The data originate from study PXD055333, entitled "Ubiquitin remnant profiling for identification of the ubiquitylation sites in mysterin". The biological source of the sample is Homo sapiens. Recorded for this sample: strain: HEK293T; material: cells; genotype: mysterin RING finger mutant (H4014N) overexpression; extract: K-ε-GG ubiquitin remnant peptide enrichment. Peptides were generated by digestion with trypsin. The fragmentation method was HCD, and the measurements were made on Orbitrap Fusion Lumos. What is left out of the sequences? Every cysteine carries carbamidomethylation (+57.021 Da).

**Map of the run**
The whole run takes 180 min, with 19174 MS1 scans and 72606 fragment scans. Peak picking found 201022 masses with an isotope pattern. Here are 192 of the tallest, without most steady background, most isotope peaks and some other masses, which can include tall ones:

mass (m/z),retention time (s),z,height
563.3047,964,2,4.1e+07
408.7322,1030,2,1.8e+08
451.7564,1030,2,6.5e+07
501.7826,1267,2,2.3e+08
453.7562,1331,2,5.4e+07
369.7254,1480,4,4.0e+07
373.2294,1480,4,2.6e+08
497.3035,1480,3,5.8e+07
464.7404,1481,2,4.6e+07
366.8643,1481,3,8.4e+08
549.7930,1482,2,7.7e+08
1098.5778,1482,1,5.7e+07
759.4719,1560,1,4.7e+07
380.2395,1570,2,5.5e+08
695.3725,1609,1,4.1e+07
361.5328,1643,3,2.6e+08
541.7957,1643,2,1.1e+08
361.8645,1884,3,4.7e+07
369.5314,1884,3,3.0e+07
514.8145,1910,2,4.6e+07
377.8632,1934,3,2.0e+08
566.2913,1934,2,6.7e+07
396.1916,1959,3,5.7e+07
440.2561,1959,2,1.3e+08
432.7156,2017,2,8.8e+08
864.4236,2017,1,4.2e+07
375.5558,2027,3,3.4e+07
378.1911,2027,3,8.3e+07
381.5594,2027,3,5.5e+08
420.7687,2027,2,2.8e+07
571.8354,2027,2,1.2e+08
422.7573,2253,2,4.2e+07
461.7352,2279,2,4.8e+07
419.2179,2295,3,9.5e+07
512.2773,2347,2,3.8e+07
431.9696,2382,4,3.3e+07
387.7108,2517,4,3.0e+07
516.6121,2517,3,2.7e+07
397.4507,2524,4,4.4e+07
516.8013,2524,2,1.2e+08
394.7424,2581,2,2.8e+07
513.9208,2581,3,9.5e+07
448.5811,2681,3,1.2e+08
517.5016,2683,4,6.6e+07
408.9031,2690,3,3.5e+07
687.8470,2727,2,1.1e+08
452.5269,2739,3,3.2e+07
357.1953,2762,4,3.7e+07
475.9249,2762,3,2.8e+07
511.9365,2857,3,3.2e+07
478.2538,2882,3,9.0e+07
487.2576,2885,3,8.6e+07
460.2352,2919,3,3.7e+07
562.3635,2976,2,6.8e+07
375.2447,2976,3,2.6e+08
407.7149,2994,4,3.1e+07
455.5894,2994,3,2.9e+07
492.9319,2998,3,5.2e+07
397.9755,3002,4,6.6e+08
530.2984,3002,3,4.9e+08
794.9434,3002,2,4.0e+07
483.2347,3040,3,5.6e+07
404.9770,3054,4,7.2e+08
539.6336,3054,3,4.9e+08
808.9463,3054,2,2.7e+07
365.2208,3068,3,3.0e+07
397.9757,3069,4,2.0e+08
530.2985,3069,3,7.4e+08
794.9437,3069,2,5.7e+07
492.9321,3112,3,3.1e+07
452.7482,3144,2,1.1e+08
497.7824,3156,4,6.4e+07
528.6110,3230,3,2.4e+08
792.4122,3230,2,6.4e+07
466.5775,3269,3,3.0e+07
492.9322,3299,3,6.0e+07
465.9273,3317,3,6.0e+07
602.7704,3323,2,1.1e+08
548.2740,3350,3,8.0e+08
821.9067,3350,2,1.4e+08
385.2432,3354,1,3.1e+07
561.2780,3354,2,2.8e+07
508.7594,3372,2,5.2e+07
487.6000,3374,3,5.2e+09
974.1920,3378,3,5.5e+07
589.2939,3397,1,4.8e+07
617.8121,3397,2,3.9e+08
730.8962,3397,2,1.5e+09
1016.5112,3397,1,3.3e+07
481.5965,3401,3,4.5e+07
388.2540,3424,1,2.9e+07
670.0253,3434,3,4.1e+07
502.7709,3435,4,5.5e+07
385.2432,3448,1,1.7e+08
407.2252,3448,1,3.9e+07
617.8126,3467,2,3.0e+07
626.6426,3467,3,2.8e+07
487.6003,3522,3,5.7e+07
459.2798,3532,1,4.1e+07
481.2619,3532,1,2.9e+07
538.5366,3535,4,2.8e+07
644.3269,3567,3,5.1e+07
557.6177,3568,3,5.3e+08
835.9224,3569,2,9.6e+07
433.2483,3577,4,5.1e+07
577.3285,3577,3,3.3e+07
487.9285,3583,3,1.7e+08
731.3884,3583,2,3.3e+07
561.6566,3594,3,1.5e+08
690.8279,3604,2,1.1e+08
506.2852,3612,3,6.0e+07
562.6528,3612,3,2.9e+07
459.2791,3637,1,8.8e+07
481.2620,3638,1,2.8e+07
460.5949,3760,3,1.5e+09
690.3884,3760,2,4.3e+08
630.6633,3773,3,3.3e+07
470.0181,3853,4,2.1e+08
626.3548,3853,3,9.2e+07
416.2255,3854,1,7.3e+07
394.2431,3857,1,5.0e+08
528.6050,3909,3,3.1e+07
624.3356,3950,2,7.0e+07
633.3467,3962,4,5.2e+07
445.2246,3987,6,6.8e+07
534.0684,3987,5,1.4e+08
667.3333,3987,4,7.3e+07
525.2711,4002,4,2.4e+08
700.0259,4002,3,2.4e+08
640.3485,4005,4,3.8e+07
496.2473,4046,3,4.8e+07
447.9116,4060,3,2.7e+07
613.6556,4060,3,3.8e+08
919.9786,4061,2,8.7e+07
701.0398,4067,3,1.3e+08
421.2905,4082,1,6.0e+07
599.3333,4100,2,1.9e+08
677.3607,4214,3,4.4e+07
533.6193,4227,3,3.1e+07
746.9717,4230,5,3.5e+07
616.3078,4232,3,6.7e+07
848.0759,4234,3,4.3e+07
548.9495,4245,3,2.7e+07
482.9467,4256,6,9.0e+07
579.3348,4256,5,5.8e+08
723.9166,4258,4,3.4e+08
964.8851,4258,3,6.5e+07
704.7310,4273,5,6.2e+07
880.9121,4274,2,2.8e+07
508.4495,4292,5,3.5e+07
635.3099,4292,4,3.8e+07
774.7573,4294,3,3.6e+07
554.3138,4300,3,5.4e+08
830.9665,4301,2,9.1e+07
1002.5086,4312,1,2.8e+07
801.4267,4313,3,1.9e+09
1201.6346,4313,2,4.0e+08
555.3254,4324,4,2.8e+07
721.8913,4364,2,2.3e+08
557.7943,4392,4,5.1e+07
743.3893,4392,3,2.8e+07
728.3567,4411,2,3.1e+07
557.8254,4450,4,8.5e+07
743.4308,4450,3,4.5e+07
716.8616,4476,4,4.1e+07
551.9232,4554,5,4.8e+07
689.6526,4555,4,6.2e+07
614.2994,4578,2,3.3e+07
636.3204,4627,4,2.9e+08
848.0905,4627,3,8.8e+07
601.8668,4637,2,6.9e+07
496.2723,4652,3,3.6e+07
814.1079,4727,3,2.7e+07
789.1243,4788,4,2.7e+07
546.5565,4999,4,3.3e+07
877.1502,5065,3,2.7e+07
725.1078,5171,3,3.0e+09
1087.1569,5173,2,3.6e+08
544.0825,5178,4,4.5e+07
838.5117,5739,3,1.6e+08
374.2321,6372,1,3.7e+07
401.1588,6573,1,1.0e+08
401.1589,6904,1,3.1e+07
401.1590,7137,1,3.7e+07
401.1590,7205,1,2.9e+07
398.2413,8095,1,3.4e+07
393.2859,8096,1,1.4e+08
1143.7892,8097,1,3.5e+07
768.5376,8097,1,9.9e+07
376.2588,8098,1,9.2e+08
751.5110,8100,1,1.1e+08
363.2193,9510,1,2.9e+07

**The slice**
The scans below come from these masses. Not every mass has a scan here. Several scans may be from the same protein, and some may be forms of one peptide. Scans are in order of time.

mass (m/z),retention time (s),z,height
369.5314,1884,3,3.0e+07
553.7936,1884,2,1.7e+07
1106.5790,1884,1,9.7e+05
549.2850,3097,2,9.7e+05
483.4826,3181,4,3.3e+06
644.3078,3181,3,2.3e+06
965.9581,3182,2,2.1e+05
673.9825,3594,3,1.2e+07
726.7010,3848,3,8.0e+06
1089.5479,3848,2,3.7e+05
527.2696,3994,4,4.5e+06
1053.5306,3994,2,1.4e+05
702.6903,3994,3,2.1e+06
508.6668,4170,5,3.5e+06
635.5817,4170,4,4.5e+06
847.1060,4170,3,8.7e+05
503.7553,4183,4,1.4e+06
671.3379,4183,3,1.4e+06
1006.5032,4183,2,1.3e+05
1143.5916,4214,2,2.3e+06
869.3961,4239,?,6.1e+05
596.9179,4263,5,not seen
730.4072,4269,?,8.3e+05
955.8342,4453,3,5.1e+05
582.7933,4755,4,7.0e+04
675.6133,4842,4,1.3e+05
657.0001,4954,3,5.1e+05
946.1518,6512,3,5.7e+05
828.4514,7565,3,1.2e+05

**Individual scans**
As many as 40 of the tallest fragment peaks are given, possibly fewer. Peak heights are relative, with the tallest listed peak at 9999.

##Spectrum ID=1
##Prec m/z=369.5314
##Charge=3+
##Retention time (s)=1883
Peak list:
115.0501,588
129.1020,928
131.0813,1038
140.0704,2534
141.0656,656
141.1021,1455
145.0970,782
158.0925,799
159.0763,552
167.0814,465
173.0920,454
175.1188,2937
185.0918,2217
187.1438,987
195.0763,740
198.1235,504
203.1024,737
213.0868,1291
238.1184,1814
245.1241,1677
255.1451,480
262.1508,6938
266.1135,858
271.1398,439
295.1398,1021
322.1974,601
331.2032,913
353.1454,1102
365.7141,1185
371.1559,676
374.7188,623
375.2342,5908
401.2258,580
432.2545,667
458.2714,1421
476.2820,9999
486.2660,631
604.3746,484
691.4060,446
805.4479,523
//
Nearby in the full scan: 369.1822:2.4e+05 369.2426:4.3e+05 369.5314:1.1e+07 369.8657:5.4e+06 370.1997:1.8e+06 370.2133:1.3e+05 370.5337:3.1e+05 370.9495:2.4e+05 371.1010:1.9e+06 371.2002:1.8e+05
Marked peaks: {"int(AS-CO)": 131.0813, "int(AS-H2O)": 141.0656, "int(TA-CO)": 145.0970, "y1-NH3": 158.0925, "int(AS)": 159.0763, "int(TA)": 173.0920, "y1": 175.1188, "a2": 203.1024, "b2-H2O": 213.0868, "y2-NH3": 245.1241, "y2": 262.1508, "b4-H2O": 371.1559, "y3": 375.2342, "y4-H2O": 458.2714, "y4": 476.2820, "y6": 805.4479}
Leading candidate: ETASK[+114.0429]TLSR
How sure: 0.99
Runners-up: n/a
Source protein: E3 ubiquitin-protein ligase RNF213 (RNF213, Q63HN8)

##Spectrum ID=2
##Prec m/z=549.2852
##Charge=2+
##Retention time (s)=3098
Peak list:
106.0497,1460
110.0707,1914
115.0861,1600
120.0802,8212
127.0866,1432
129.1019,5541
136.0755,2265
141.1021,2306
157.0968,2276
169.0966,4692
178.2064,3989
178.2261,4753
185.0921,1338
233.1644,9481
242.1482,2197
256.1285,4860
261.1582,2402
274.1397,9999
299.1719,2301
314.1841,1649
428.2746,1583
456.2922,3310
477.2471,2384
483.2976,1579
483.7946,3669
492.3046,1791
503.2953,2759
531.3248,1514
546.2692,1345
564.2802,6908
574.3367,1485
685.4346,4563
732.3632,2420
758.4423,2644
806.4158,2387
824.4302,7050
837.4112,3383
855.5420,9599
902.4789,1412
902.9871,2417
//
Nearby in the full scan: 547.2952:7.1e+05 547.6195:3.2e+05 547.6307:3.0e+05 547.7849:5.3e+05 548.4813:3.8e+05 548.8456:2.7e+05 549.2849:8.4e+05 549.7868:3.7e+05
Marked peaks: {"y1": 106.0497, "Imm-F": 120.0802, "Imm-Y": 136.0755, "int(PA-CO)": 141.1021, "int(SP-CO)": 157.0968, "int(PA)": 169.0966, "int(SP)": 185.0921, "a2": 233.1644, "y3-H2O": 256.1285, "b2": 261.1582, "y3": 274.1397, "int(K[+114.0429]A)": 314.1841, "int(K[+114.0429]AY)": 477.2471, "b3": 503.2953, "int(K[+114.0429]AYS)": 564.2802, "b4": 574.3367, "b6-H2O": 806.4158, "b6": 824.4302, "y7": 837.4112}
Leading candidate: FLK[+114.0429]AYSPAS
How sure: 0.98
Runners-up: n/a
Source protein: E3 ubiquitin-protein ligase RNF213 (RNF213, Q63HN8)

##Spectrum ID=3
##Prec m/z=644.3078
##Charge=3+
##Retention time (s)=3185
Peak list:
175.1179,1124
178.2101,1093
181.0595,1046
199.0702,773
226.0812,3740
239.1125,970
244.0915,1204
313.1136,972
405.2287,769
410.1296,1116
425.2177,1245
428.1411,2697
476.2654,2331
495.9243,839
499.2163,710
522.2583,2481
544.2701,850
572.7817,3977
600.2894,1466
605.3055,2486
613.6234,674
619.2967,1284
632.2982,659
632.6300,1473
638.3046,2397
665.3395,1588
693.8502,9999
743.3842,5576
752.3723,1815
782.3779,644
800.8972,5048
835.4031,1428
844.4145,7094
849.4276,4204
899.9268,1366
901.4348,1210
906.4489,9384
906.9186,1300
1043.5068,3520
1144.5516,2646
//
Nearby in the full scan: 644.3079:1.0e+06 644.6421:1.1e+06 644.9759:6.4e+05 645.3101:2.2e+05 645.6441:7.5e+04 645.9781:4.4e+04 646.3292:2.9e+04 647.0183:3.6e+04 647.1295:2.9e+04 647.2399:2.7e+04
Marked peaks: {"y1": 175.1179, "b2-H2O": 226.0812, "int(TH)": 239.1125, "b2": 244.0915, "b3-H2O": 313.1136, "y3": 405.2287, "y7 2+": 425.2177, "b4-H2O": 428.1411, "y4": 476.2654, "y9 2+": 522.2583, "int(SDVK[+114.0429])": 544.2701, "y10 2+": 572.7817, "y5": 605.3055, "p-H2O 3+": 638.3046, "y11 2+": 693.8502, "y12 2+": 743.3842, "y6": 752.3723, "y13 2+": 800.8972, "y14-H2O 2+": 835.4031, "y14 2+": 844.4145, "y7": 849.4276, "y15 2+": 901.4348, "y8": 906.4489, "y9": 1043.5068, "y10": 1144.5516}
Leading candidate: ENSDVK[+114.0429]THGPFEAVMR
How sure: 0.99
Runners-up: n/a
Source protein: E3 ubiquitin-protein ligase RNF213 (RNF213, Q63HN8)

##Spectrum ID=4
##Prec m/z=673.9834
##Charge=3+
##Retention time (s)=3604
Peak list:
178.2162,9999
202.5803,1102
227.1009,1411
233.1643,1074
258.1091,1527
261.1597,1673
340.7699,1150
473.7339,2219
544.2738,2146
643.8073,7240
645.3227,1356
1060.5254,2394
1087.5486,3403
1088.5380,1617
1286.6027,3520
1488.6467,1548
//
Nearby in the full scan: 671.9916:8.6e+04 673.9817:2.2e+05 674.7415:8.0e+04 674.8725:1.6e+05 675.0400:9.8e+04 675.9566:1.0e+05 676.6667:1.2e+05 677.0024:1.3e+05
Marked peaks: {"b3": 258.1091, "y7 2+": 473.7339, "y11 2+": 643.8073, "y9": 1060.5254, "y11": 1286.6027}
Leading candidate: AADFLSEPEGGPEMAK[+114.0429]EK
How sure: 0.50
Runners-up: AADFLSEPEGGPEMAKEK[+114.0429], probability 0.05
Source protein: E3 ubiquitin-protein ligase RNF213 (RNF213, Q63HN8), if the peptide is right

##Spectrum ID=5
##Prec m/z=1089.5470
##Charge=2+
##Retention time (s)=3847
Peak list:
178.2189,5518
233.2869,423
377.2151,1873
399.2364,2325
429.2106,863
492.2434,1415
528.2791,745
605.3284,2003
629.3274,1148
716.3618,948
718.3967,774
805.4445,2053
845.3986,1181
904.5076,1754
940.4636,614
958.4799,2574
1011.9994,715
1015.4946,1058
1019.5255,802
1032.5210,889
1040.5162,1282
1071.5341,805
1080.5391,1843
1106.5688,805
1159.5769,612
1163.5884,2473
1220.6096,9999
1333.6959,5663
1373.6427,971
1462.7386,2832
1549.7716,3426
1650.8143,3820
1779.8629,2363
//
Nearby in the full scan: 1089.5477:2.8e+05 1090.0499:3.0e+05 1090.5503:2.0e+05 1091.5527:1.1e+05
Marked peaks: {"y3": 377.2151, "b3": 399.2364, "int(GK[+114.0429]E)": 429.2106, "y4": 492.2434, "b4": 528.2791, "y5": 605.3284, "b5": 629.3274, "b6": 716.3618, "y6": 718.3967, "y7": 805.4445, "b7": 845.3986, "y8": 904.5076, "b8-H2O": 940.4636, "b8": 958.4799, "b9": 1015.4946, "y9": 1019.5255, "p-H2O 2+": 1080.5391, "y10": 1106.5688, "b11": 1159.5769, "y11": 1163.5884, "y12": 1220.6096, "y13": 1333.6959, "b13": 1373.6427, "y14": 1462.7386, "y15": 1549.7716, "y16": 1650.8143, "y17": 1779.8629}
Leading candidate: VGK[+114.0429]ETSELGGSDVSILDTTR
How sure: 0.99
Runners-up: n/a
Source protein: E3 ubiquitin-protein ligase RNF213 (RNF213, Q63HN8)

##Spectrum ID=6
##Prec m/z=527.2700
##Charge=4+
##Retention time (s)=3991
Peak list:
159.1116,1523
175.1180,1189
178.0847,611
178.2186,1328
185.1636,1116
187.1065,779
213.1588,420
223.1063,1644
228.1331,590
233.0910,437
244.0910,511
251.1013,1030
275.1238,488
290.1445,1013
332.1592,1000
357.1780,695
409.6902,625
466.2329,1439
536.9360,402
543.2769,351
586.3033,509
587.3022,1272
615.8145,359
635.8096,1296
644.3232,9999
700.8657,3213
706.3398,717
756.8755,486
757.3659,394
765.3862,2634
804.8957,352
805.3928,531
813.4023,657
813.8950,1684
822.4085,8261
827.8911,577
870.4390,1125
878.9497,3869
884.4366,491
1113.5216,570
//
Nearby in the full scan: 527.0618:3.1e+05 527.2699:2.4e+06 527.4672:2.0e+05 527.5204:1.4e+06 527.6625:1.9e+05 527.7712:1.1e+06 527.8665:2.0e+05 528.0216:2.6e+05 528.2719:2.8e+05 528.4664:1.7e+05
Marked peaks: {"int(SV-CO)": 159.1116, "y1": 175.1180, "int(VI-CO)": 185.1636, "int(SV)": 187.1065, "int(VI)": 213.1588, "a2": 223.1063, "int(IN)": 228.1331, "b2-H2O": 233.0910, "int(NE)": 244.0910, "b2": 251.1013, "y2": 290.1445, "b3-H2O": 332.1592, "int(INE)": 357.1780, "y6 2+": 409.6902, "y7 2+": 466.2329, "y13 3+": 586.3033, "y8 2+": 587.3022, "y9-NH3 2+": 635.8096, "y9 2+": 644.3232, "y10 2+": 700.8657, "b6": 706.3398, "y11-NH3 2+": 756.8755, "y11 2+": 765.3862, "y12-H2O 2+": 813.4023, "y12-NH3 2+": 813.8950, "y12 2+": 822.4085, "y13-NH3 2+": 870.4390, "y13 2+": 878.9497}
Leading candidate: YSVINEINK[+114.0429]IRENEDR
How sure: 0.99
Runners-up: n/a
Source protein: E3 ubiquitin-protein ligase RNF213 (RNF213, Q63HN8)

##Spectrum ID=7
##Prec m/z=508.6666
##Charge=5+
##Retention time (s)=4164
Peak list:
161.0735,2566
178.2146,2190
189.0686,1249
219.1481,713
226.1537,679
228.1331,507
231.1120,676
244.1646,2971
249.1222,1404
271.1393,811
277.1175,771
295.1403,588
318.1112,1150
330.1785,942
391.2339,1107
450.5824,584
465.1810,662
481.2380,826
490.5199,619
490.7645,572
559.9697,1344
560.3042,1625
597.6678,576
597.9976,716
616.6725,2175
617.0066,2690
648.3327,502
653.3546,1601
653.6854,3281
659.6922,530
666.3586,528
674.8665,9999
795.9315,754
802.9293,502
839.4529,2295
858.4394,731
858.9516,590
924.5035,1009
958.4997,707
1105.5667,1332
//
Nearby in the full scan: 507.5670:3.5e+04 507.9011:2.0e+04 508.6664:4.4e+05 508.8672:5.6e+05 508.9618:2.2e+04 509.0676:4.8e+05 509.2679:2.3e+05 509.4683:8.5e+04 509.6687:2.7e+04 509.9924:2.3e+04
Marked peaks: {"a2": 161.0735, "b2": 189.0686, "y2-H2O": 226.1537, "int(VQ)": 228.1331, "y2": 244.1646, "int(EF-CO)": 249.1222, "int(EF)": 277.1175, "b3": 318.1112, "y5-NH3 2+": 330.1785, "y3": 391.2339, "b4": 465.1810, "y13 3+": 559.9697, "y13 3+ M+1": 560.3042, "y14 3+": 597.6678, "y14 3+ M+1": 597.9976, "y15 3+": 616.6725, "y15 3+ M+1": 617.0066, "y11-NH3 2+": 666.3586, "y11 2+": 674.8665, "y12 2+": 795.9315, "y13 2+": 839.4529, "y15 2+": 924.5035}
Leading candidate: GMEFVQGLSK[+114.0429]PGRPHQWVFPK
How sure: 0.99
Runners-up: n/a
Source protein: E3 ubiquitin-protein ligase RNF213 (RNF213, Q63HN8)

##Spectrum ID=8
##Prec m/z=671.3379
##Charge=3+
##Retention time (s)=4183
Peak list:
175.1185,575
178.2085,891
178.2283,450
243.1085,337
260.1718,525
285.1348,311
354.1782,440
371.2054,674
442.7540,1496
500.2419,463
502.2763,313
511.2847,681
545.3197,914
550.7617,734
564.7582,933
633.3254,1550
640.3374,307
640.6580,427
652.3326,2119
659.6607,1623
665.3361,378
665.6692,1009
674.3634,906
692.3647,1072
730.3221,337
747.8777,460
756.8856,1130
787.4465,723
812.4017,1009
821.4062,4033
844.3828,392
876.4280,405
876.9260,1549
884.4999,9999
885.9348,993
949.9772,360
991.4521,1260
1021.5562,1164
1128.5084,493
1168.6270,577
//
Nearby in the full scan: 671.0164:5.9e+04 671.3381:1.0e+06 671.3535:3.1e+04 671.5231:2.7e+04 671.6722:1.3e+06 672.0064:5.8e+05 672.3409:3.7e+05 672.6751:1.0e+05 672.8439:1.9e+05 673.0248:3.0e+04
Marked peaks: {"y1": 175.1185, "int(FH)": 285.1348, "b2-NH3": 354.1782, "b2": 371.2054, "y7 2+": 442.7540, "b3": 500.2419, "y8-H2O 2+": 502.2763, "y8 2+": 511.2847, "y4": 545.3197, "b8 2+": 564.7582, "y10-NH3 2+": 640.3374, "p-H2O 3+": 665.3361, "p-NH3 3+": 665.6692, "y5": 674.3634, "y11 2+": 692.3647, "y12-H2O 2+": 747.8777, "y12 2+": 756.8856, "y6": 787.4465, "y13-H2O 2+": 812.4017, "y13 2+": 821.4062, "b6": 844.3828, "y14-H2O 2+": 876.4280, "y14-NH3 2+": 876.9260, "y7": 884.4999, "b7": 991.4521, "y8": 1021.5562, "b8": 1128.5084, "y9": 1168.6270}
Leading candidate: K[+114.0429]QEESQFHPLEWLAR
How sure: 0.99
Runners-up: n/a
Source protein: E3 ubiquitin-protein ligase RNF213 (RNF213, Q63HN8)

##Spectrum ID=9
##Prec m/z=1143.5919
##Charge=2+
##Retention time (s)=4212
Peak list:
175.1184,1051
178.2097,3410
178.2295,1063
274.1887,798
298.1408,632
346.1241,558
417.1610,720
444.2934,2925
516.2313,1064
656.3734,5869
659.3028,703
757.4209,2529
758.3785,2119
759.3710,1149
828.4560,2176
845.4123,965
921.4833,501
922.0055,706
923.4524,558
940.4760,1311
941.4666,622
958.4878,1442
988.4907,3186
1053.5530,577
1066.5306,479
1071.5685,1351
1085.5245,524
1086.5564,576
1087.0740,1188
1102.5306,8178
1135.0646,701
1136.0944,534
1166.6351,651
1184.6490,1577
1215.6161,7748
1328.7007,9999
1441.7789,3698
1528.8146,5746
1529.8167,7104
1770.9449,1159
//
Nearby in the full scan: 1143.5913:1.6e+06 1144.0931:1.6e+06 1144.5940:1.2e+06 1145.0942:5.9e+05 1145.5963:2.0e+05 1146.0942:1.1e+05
Marked peaks: {"y1": 175.1184, "y2": 274.1887, "b3-H2O": 298.1408, "int(SEE)": 346.1241, "int(SEEA)": 417.1610, "y4": 444.2934, "b5": 516.2313, "y6": 656.3734, "y7": 757.4209, "b6": 758.3785, "y8": 828.4560, "b7": 845.4123, "b8-H2O": 940.4760, "b8-NH3": 941.4666, "b8": 958.4878, "y9": 988.4907, "b9-H2O": 1053.5530, "b9": 1071.5685, "y10": 1102.5306, "p-NH3 2+": 1135.0646, "b10-H2O": 1166.6351, "b10": 1184.6490, "y11": 1215.6161, "y12": 1328.7007, "y13": 1441.7789, "y14": 1528.8146, "y14 M+1": 1529.8167, "y15": 1770.9449}
Leading candidate: VSEEAK[+114.0429]SILLNCATPDAVVR
How sure: 0.99
Runners-up: n/a
Source protein: E3 ubiquitin-protein ligase RNF213 (RNF213, Q63HN8)

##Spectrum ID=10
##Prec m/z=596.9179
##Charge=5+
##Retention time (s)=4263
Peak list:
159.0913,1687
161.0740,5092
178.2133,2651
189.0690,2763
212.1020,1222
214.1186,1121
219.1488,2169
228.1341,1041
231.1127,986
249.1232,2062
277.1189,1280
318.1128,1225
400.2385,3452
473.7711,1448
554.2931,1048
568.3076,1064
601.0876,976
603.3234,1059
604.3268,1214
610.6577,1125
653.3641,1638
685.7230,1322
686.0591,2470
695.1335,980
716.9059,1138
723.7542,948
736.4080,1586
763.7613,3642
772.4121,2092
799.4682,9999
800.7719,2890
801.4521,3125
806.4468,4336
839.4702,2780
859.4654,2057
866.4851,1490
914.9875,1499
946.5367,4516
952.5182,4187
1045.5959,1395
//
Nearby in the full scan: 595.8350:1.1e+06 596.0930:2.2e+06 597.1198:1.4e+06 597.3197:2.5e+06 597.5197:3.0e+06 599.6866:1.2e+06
Marked peaks: {"Imm-W": 159.0913, "a2": 161.0740, "b2": 189.0690, "int(VQ)": 228.1341, "int(EF-CO)": 249.1232, "int(EF)": 277.1189, "b3": 318.1128, "y6 2+": 400.2385, "y7 2+": 473.7711, "int(PK[+114.0429]DV)": 554.2931, "int(PK[+114.0429]DVV)": 653.3641, "y19 3+": 763.7613, "y6": 799.4682, "y20 3+": 806.4468, "y21 3+": 839.4702, "y13-H2O 2+": 866.4851, "y7": 946.5367, "y15 2+": 952.5182, "y8": 1045.5959}
Leading candidate: GMEFVQGLSKPGRPHQWVFPK[+114.0429]DVVK
How sure: 0.45
Runners-up: GMEFVQGLSKPGRPHQWVFPKDVVK[+114.0429], probability 0.40
Source protein: E3 ubiquitin-protein ligase RNF213 (RNF213, Q63HN8)

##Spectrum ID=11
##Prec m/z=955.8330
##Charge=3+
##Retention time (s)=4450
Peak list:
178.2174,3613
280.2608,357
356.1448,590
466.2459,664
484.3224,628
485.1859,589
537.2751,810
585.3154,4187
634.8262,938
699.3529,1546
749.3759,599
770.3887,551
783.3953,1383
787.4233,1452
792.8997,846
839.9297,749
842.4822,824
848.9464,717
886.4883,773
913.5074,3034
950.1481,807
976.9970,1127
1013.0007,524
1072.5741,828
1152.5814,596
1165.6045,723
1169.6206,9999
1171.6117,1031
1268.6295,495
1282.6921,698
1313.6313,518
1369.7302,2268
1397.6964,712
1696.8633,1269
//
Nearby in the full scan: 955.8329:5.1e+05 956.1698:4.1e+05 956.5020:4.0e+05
Marked peaks: {"int(PEE)": 356.1448, "y3": 466.2459, "b3": 484.3224, "int(PEEE)": 485.1859, "y4": 537.2751, "y9 2+": 585.3154, "b11 2+": 634.8262, "b12 2+": 699.3529, "y6-NH3": 770.3887, "b14-H2O 2+": 783.3953, "y6": 787.4233, "b15-H2O 2+": 839.9297, "b7": 842.4822, "b15 2+": 848.9464, "y7": 886.4883, "b8": 913.5074, "p-NH3 3+": 950.1481, "y16 2+": 976.9970, "y8": 1072.5741, "y9-NH3": 1152.5814, "y9": 1169.6206, "b11": 1268.6295, "y10": 1282.6921, "y11": 1369.7302, "b12": 1397.6964, "b15": 1696.8633}
Leading candidate: KLK[+114.0429]AASEAPEEEVSLPWVHLAYQR
How sure: 0.50
Runners-up: K[+114.0429]LKAASEAPEEEVSLPWVHLAYQR, probability 0.50
Source protein: E3 ubiquitin-protein ligase RNF213 (RNF213, Q63HN8)

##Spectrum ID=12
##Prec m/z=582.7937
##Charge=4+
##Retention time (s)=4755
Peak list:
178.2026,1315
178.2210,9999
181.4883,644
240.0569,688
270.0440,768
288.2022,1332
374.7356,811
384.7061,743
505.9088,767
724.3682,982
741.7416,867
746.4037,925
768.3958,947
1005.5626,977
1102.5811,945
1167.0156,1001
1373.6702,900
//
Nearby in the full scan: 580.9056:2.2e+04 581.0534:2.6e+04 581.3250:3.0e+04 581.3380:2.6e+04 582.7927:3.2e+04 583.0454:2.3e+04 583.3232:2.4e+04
Marked peaks: {"y2": 288.2022, "y6 2+": 384.7061, "y6": 768.3958}
Leading candidate: GTAYVGFHGGLWQSVHIDDLR
How sure: 0.60
Runners-up: n/a
Source protein: E3 ubiquitin-protein ligase RNF213 (RNF213, Q63HN8), if the peptide is right

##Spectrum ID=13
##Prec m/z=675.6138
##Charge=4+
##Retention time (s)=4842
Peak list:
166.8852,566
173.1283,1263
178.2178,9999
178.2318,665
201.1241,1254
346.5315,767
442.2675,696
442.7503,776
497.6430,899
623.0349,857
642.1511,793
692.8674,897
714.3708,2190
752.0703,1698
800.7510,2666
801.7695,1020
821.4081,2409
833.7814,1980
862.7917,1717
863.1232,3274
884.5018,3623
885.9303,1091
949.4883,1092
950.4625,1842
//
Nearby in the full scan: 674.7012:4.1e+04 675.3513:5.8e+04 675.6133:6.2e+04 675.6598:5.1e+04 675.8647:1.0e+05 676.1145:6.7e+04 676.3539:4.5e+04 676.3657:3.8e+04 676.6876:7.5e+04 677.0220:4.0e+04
Compared with scan 8, the neutral mass is about 687.43 Da heavier. Recurring here: scan 8's y7, y7 2+ and y13 2+.
Marked peaks: {"a2": 173.1283, "b2": 201.1241, "y7 2+": 442.7503, "y18 3+": 800.7510, "y13 2+": 821.4081, "y19 3+": 833.7814, "y20 3+": 862.7917, "y20 3+ M+1": 863.1232, "y7": 884.5018, "y15 2+": 949.4883}
Leading candidate: LSVFLK[+114.0429]KQEESQFHPLEWLAR
How sure: 0.65
Runners-up: LSVFLKK[+114.0429]QEESQFHPLEWLAR, probability 0.25
Source protein: E3 ubiquitin-protein ligase RNF213 (RNF213, Q63HN8)

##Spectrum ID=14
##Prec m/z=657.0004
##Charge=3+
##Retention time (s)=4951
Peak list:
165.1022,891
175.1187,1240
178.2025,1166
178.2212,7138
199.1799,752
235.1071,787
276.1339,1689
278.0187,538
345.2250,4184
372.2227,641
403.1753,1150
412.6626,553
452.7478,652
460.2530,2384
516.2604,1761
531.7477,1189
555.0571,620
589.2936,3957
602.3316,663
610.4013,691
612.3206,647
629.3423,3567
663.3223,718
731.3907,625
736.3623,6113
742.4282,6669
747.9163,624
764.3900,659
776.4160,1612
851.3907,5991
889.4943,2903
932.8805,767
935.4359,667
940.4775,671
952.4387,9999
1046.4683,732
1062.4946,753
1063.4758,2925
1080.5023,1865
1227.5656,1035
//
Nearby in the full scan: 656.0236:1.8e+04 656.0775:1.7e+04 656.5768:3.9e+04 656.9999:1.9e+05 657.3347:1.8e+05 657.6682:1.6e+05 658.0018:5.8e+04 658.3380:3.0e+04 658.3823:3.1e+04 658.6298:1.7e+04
Marked peaks: {"y1": 175.1187, "int(FQ)": 276.1339, "y3": 345.2250, "b2": 403.1753, "y4": 460.2530, "b3": 516.2604, "y9-H2O 2+": 531.7477, "y5": 589.2936, "b4-NH3": 612.3206, "b4": 629.3423, "y6": 736.3623, "b5": 742.4282, "y7": 851.3907, "b6": 889.4943, "y8": 952.4387, "y9-H2O": 1062.4946, "y9-NH3": 1063.4758, "y9": 1080.5023, "y10": 1227.5656}
Leading candidate: CK[+114.0429]ILIFQTDFEDGIR
How sure: 0.99
Runners-up: n/a
Source protein: E3 ubiquitin-protein ligase RNF213 (RNF213, Q63HN8)

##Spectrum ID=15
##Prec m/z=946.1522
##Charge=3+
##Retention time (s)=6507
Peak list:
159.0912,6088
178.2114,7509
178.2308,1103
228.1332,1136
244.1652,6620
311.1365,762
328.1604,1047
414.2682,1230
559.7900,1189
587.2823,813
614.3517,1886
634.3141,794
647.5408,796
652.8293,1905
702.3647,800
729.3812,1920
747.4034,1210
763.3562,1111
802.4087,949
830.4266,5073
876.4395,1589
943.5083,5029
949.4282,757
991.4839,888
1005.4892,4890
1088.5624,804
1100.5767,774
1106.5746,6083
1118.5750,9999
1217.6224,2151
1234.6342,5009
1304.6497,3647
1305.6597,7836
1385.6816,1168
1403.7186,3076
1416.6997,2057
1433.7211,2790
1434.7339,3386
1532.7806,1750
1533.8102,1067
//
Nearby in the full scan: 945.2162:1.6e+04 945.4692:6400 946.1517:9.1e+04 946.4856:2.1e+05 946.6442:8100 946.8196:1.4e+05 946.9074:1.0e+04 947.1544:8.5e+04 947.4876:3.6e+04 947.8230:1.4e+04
Marked peaks: {"Imm-W": 159.0912, "int(VQ)": 228.1332, "y2": 244.1652, "int(QAQ)": 328.1604, "y4": 414.2682, "b8 2+": 559.7900, "y6": 614.3517, "b4": 634.3141, "b9 2+": 652.8293, "b10 2+": 702.3647, "y7": 729.3812, "b5": 747.4034, "y8": 830.4266, "b6": 876.4395, "y9": 943.5083, "b7": 1005.4892, "y10-H2O": 1088.5624, "y10": 1106.5746, "b8": 1118.5750, "y11": 1234.6342, "b9": 1304.6497, "y12": 1305.6597, "b10": 1403.7186, "y13-NH3": 1416.6997, "y13": 1433.7211, "y13 M+1": 1434.7339, "y14": 1532.7806}
Leading candidate: IK[+114.0429]DYLEELWVQAQYITDAEGLPK
How sure: 0.99
Runners-up: n/a
Source protein: E3 ubiquitin-protein ligase RNF213 (RNF213, Q63HN8)

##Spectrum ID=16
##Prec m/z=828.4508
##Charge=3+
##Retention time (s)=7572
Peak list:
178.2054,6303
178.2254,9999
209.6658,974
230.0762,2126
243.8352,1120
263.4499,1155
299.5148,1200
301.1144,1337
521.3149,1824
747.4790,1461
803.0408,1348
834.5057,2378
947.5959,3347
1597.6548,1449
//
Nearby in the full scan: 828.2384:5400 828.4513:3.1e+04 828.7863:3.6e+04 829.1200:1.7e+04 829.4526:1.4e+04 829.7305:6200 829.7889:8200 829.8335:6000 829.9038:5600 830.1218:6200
Marked peaks: {"b2": 230.0762, "b3": 301.1144, "y4": 521.3149, "y6": 747.4790, "y7": 834.5057, "y8": 947.5959}
Leading candidate: DNAPPEK[+114.0429]EVIESLLSLLFVQK
How sure: 0.90
Runners-up: n/a
Source protein: E3 ubiquitin-protein ligase RNF213 (RNF213, Q63HN8)

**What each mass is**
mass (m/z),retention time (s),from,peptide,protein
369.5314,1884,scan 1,ETASK[+114.0429]TLSR,RNF213
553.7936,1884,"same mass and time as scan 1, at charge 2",ETASK[+114.0429]TLSR,RNF213
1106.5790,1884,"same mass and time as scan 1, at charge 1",ETASK[+114.0429]TLSR,RNF213
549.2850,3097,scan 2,FLK[+114.0429]AYSPAS,RNF213
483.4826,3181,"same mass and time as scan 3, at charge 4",ENSDVK[+114.0429]THGPFEAVMR,RNF213
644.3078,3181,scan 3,ENSDVK[+114.0429]THGPFEAVMR,RNF213
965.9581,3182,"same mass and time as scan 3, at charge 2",ENSDVK[+114.0429]THGPFEAVMR,RNF213
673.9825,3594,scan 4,AADFLSEPEGGPEMAK[+114.0429]EK (uncertain),"RNF213, if the peptide is right"
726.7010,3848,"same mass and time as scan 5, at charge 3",VGK[+114.0429]ETSELGGSDVSILDTTR,RNF213
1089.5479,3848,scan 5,VGK[+114.0429]ETSELGGSDVSILDTTR,RNF213
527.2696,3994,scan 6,YSVINEINK[+114.0429]IRENEDR,RNF213
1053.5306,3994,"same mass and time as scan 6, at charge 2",YSVINEINK[+114.0429]IRENEDR,RNF213
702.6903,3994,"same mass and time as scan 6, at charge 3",YSVINEINK[+114.0429]IRENEDR,RNF213
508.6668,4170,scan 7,GMEFVQGLSK[+114.0429]PGRPHQWVFPK,RNF213
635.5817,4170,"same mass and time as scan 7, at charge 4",GMEFVQGLSK[+114.0429]PGRPHQWVFPK,RNF213
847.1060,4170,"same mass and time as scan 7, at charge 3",GMEFVQGLSK[+114.0429]PGRPHQWVFPK,RNF213
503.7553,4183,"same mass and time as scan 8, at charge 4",K[+114.0429]QEESQFHPLEWLAR,RNF213
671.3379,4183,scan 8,K[+114.0429]QEESQFHPLEWLAR,RNF213
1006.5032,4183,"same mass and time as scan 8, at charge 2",K[+114.0429]QEESQFHPLEWLAR,RNF213
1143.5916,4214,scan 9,VSEEAK[+114.0429]SILLNCATPDAVVR,RNF213
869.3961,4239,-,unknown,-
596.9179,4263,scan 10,GMEFVQGLSKPGRPHQWVFPK[+114.0429]DVVK (site uncertain),RNF213
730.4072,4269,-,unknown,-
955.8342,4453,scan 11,KLK[+114.0429]AASEAPEEEVSLPWVHLAYQR (site uncertain),RNF213
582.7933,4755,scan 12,GTAYVGFHGGLWQSVHIDDLR (uncertain),"RNF213, if the peptide is right"
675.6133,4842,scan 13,LSVFLK[+114.0429]KQEESQFHPLEWLAR (site uncertain),RNF213
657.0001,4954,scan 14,CK[+114.0429]ILIFQTDFEDGIR,RNF213
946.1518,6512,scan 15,IK[+114.0429]DYLEELWVQAQYITDAEGLPK,RNF213
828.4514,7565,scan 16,DNAPPEK[+114.0429]EVIESLLSLLFVQK,RNF213

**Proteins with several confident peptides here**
- Scans 1, 2, 3, 5, 6, 7, 8, 9, 10, 11, 13, 14, 15 and 16: 14 peptides of E3 ubiquitin-protein ligase RNF213 (RNF213, Q63HN8). These scans cover residues 3250-3269, 3372-3386, 3396-3411, 3515-3534, 3586-3606, 3715-3737, 3797-3820, 3961-3976, 3983-3991, 4080-4100, 4204-4212 and 4288-4312 of its 5207 residues. Scans 4 and 12 may belong here too.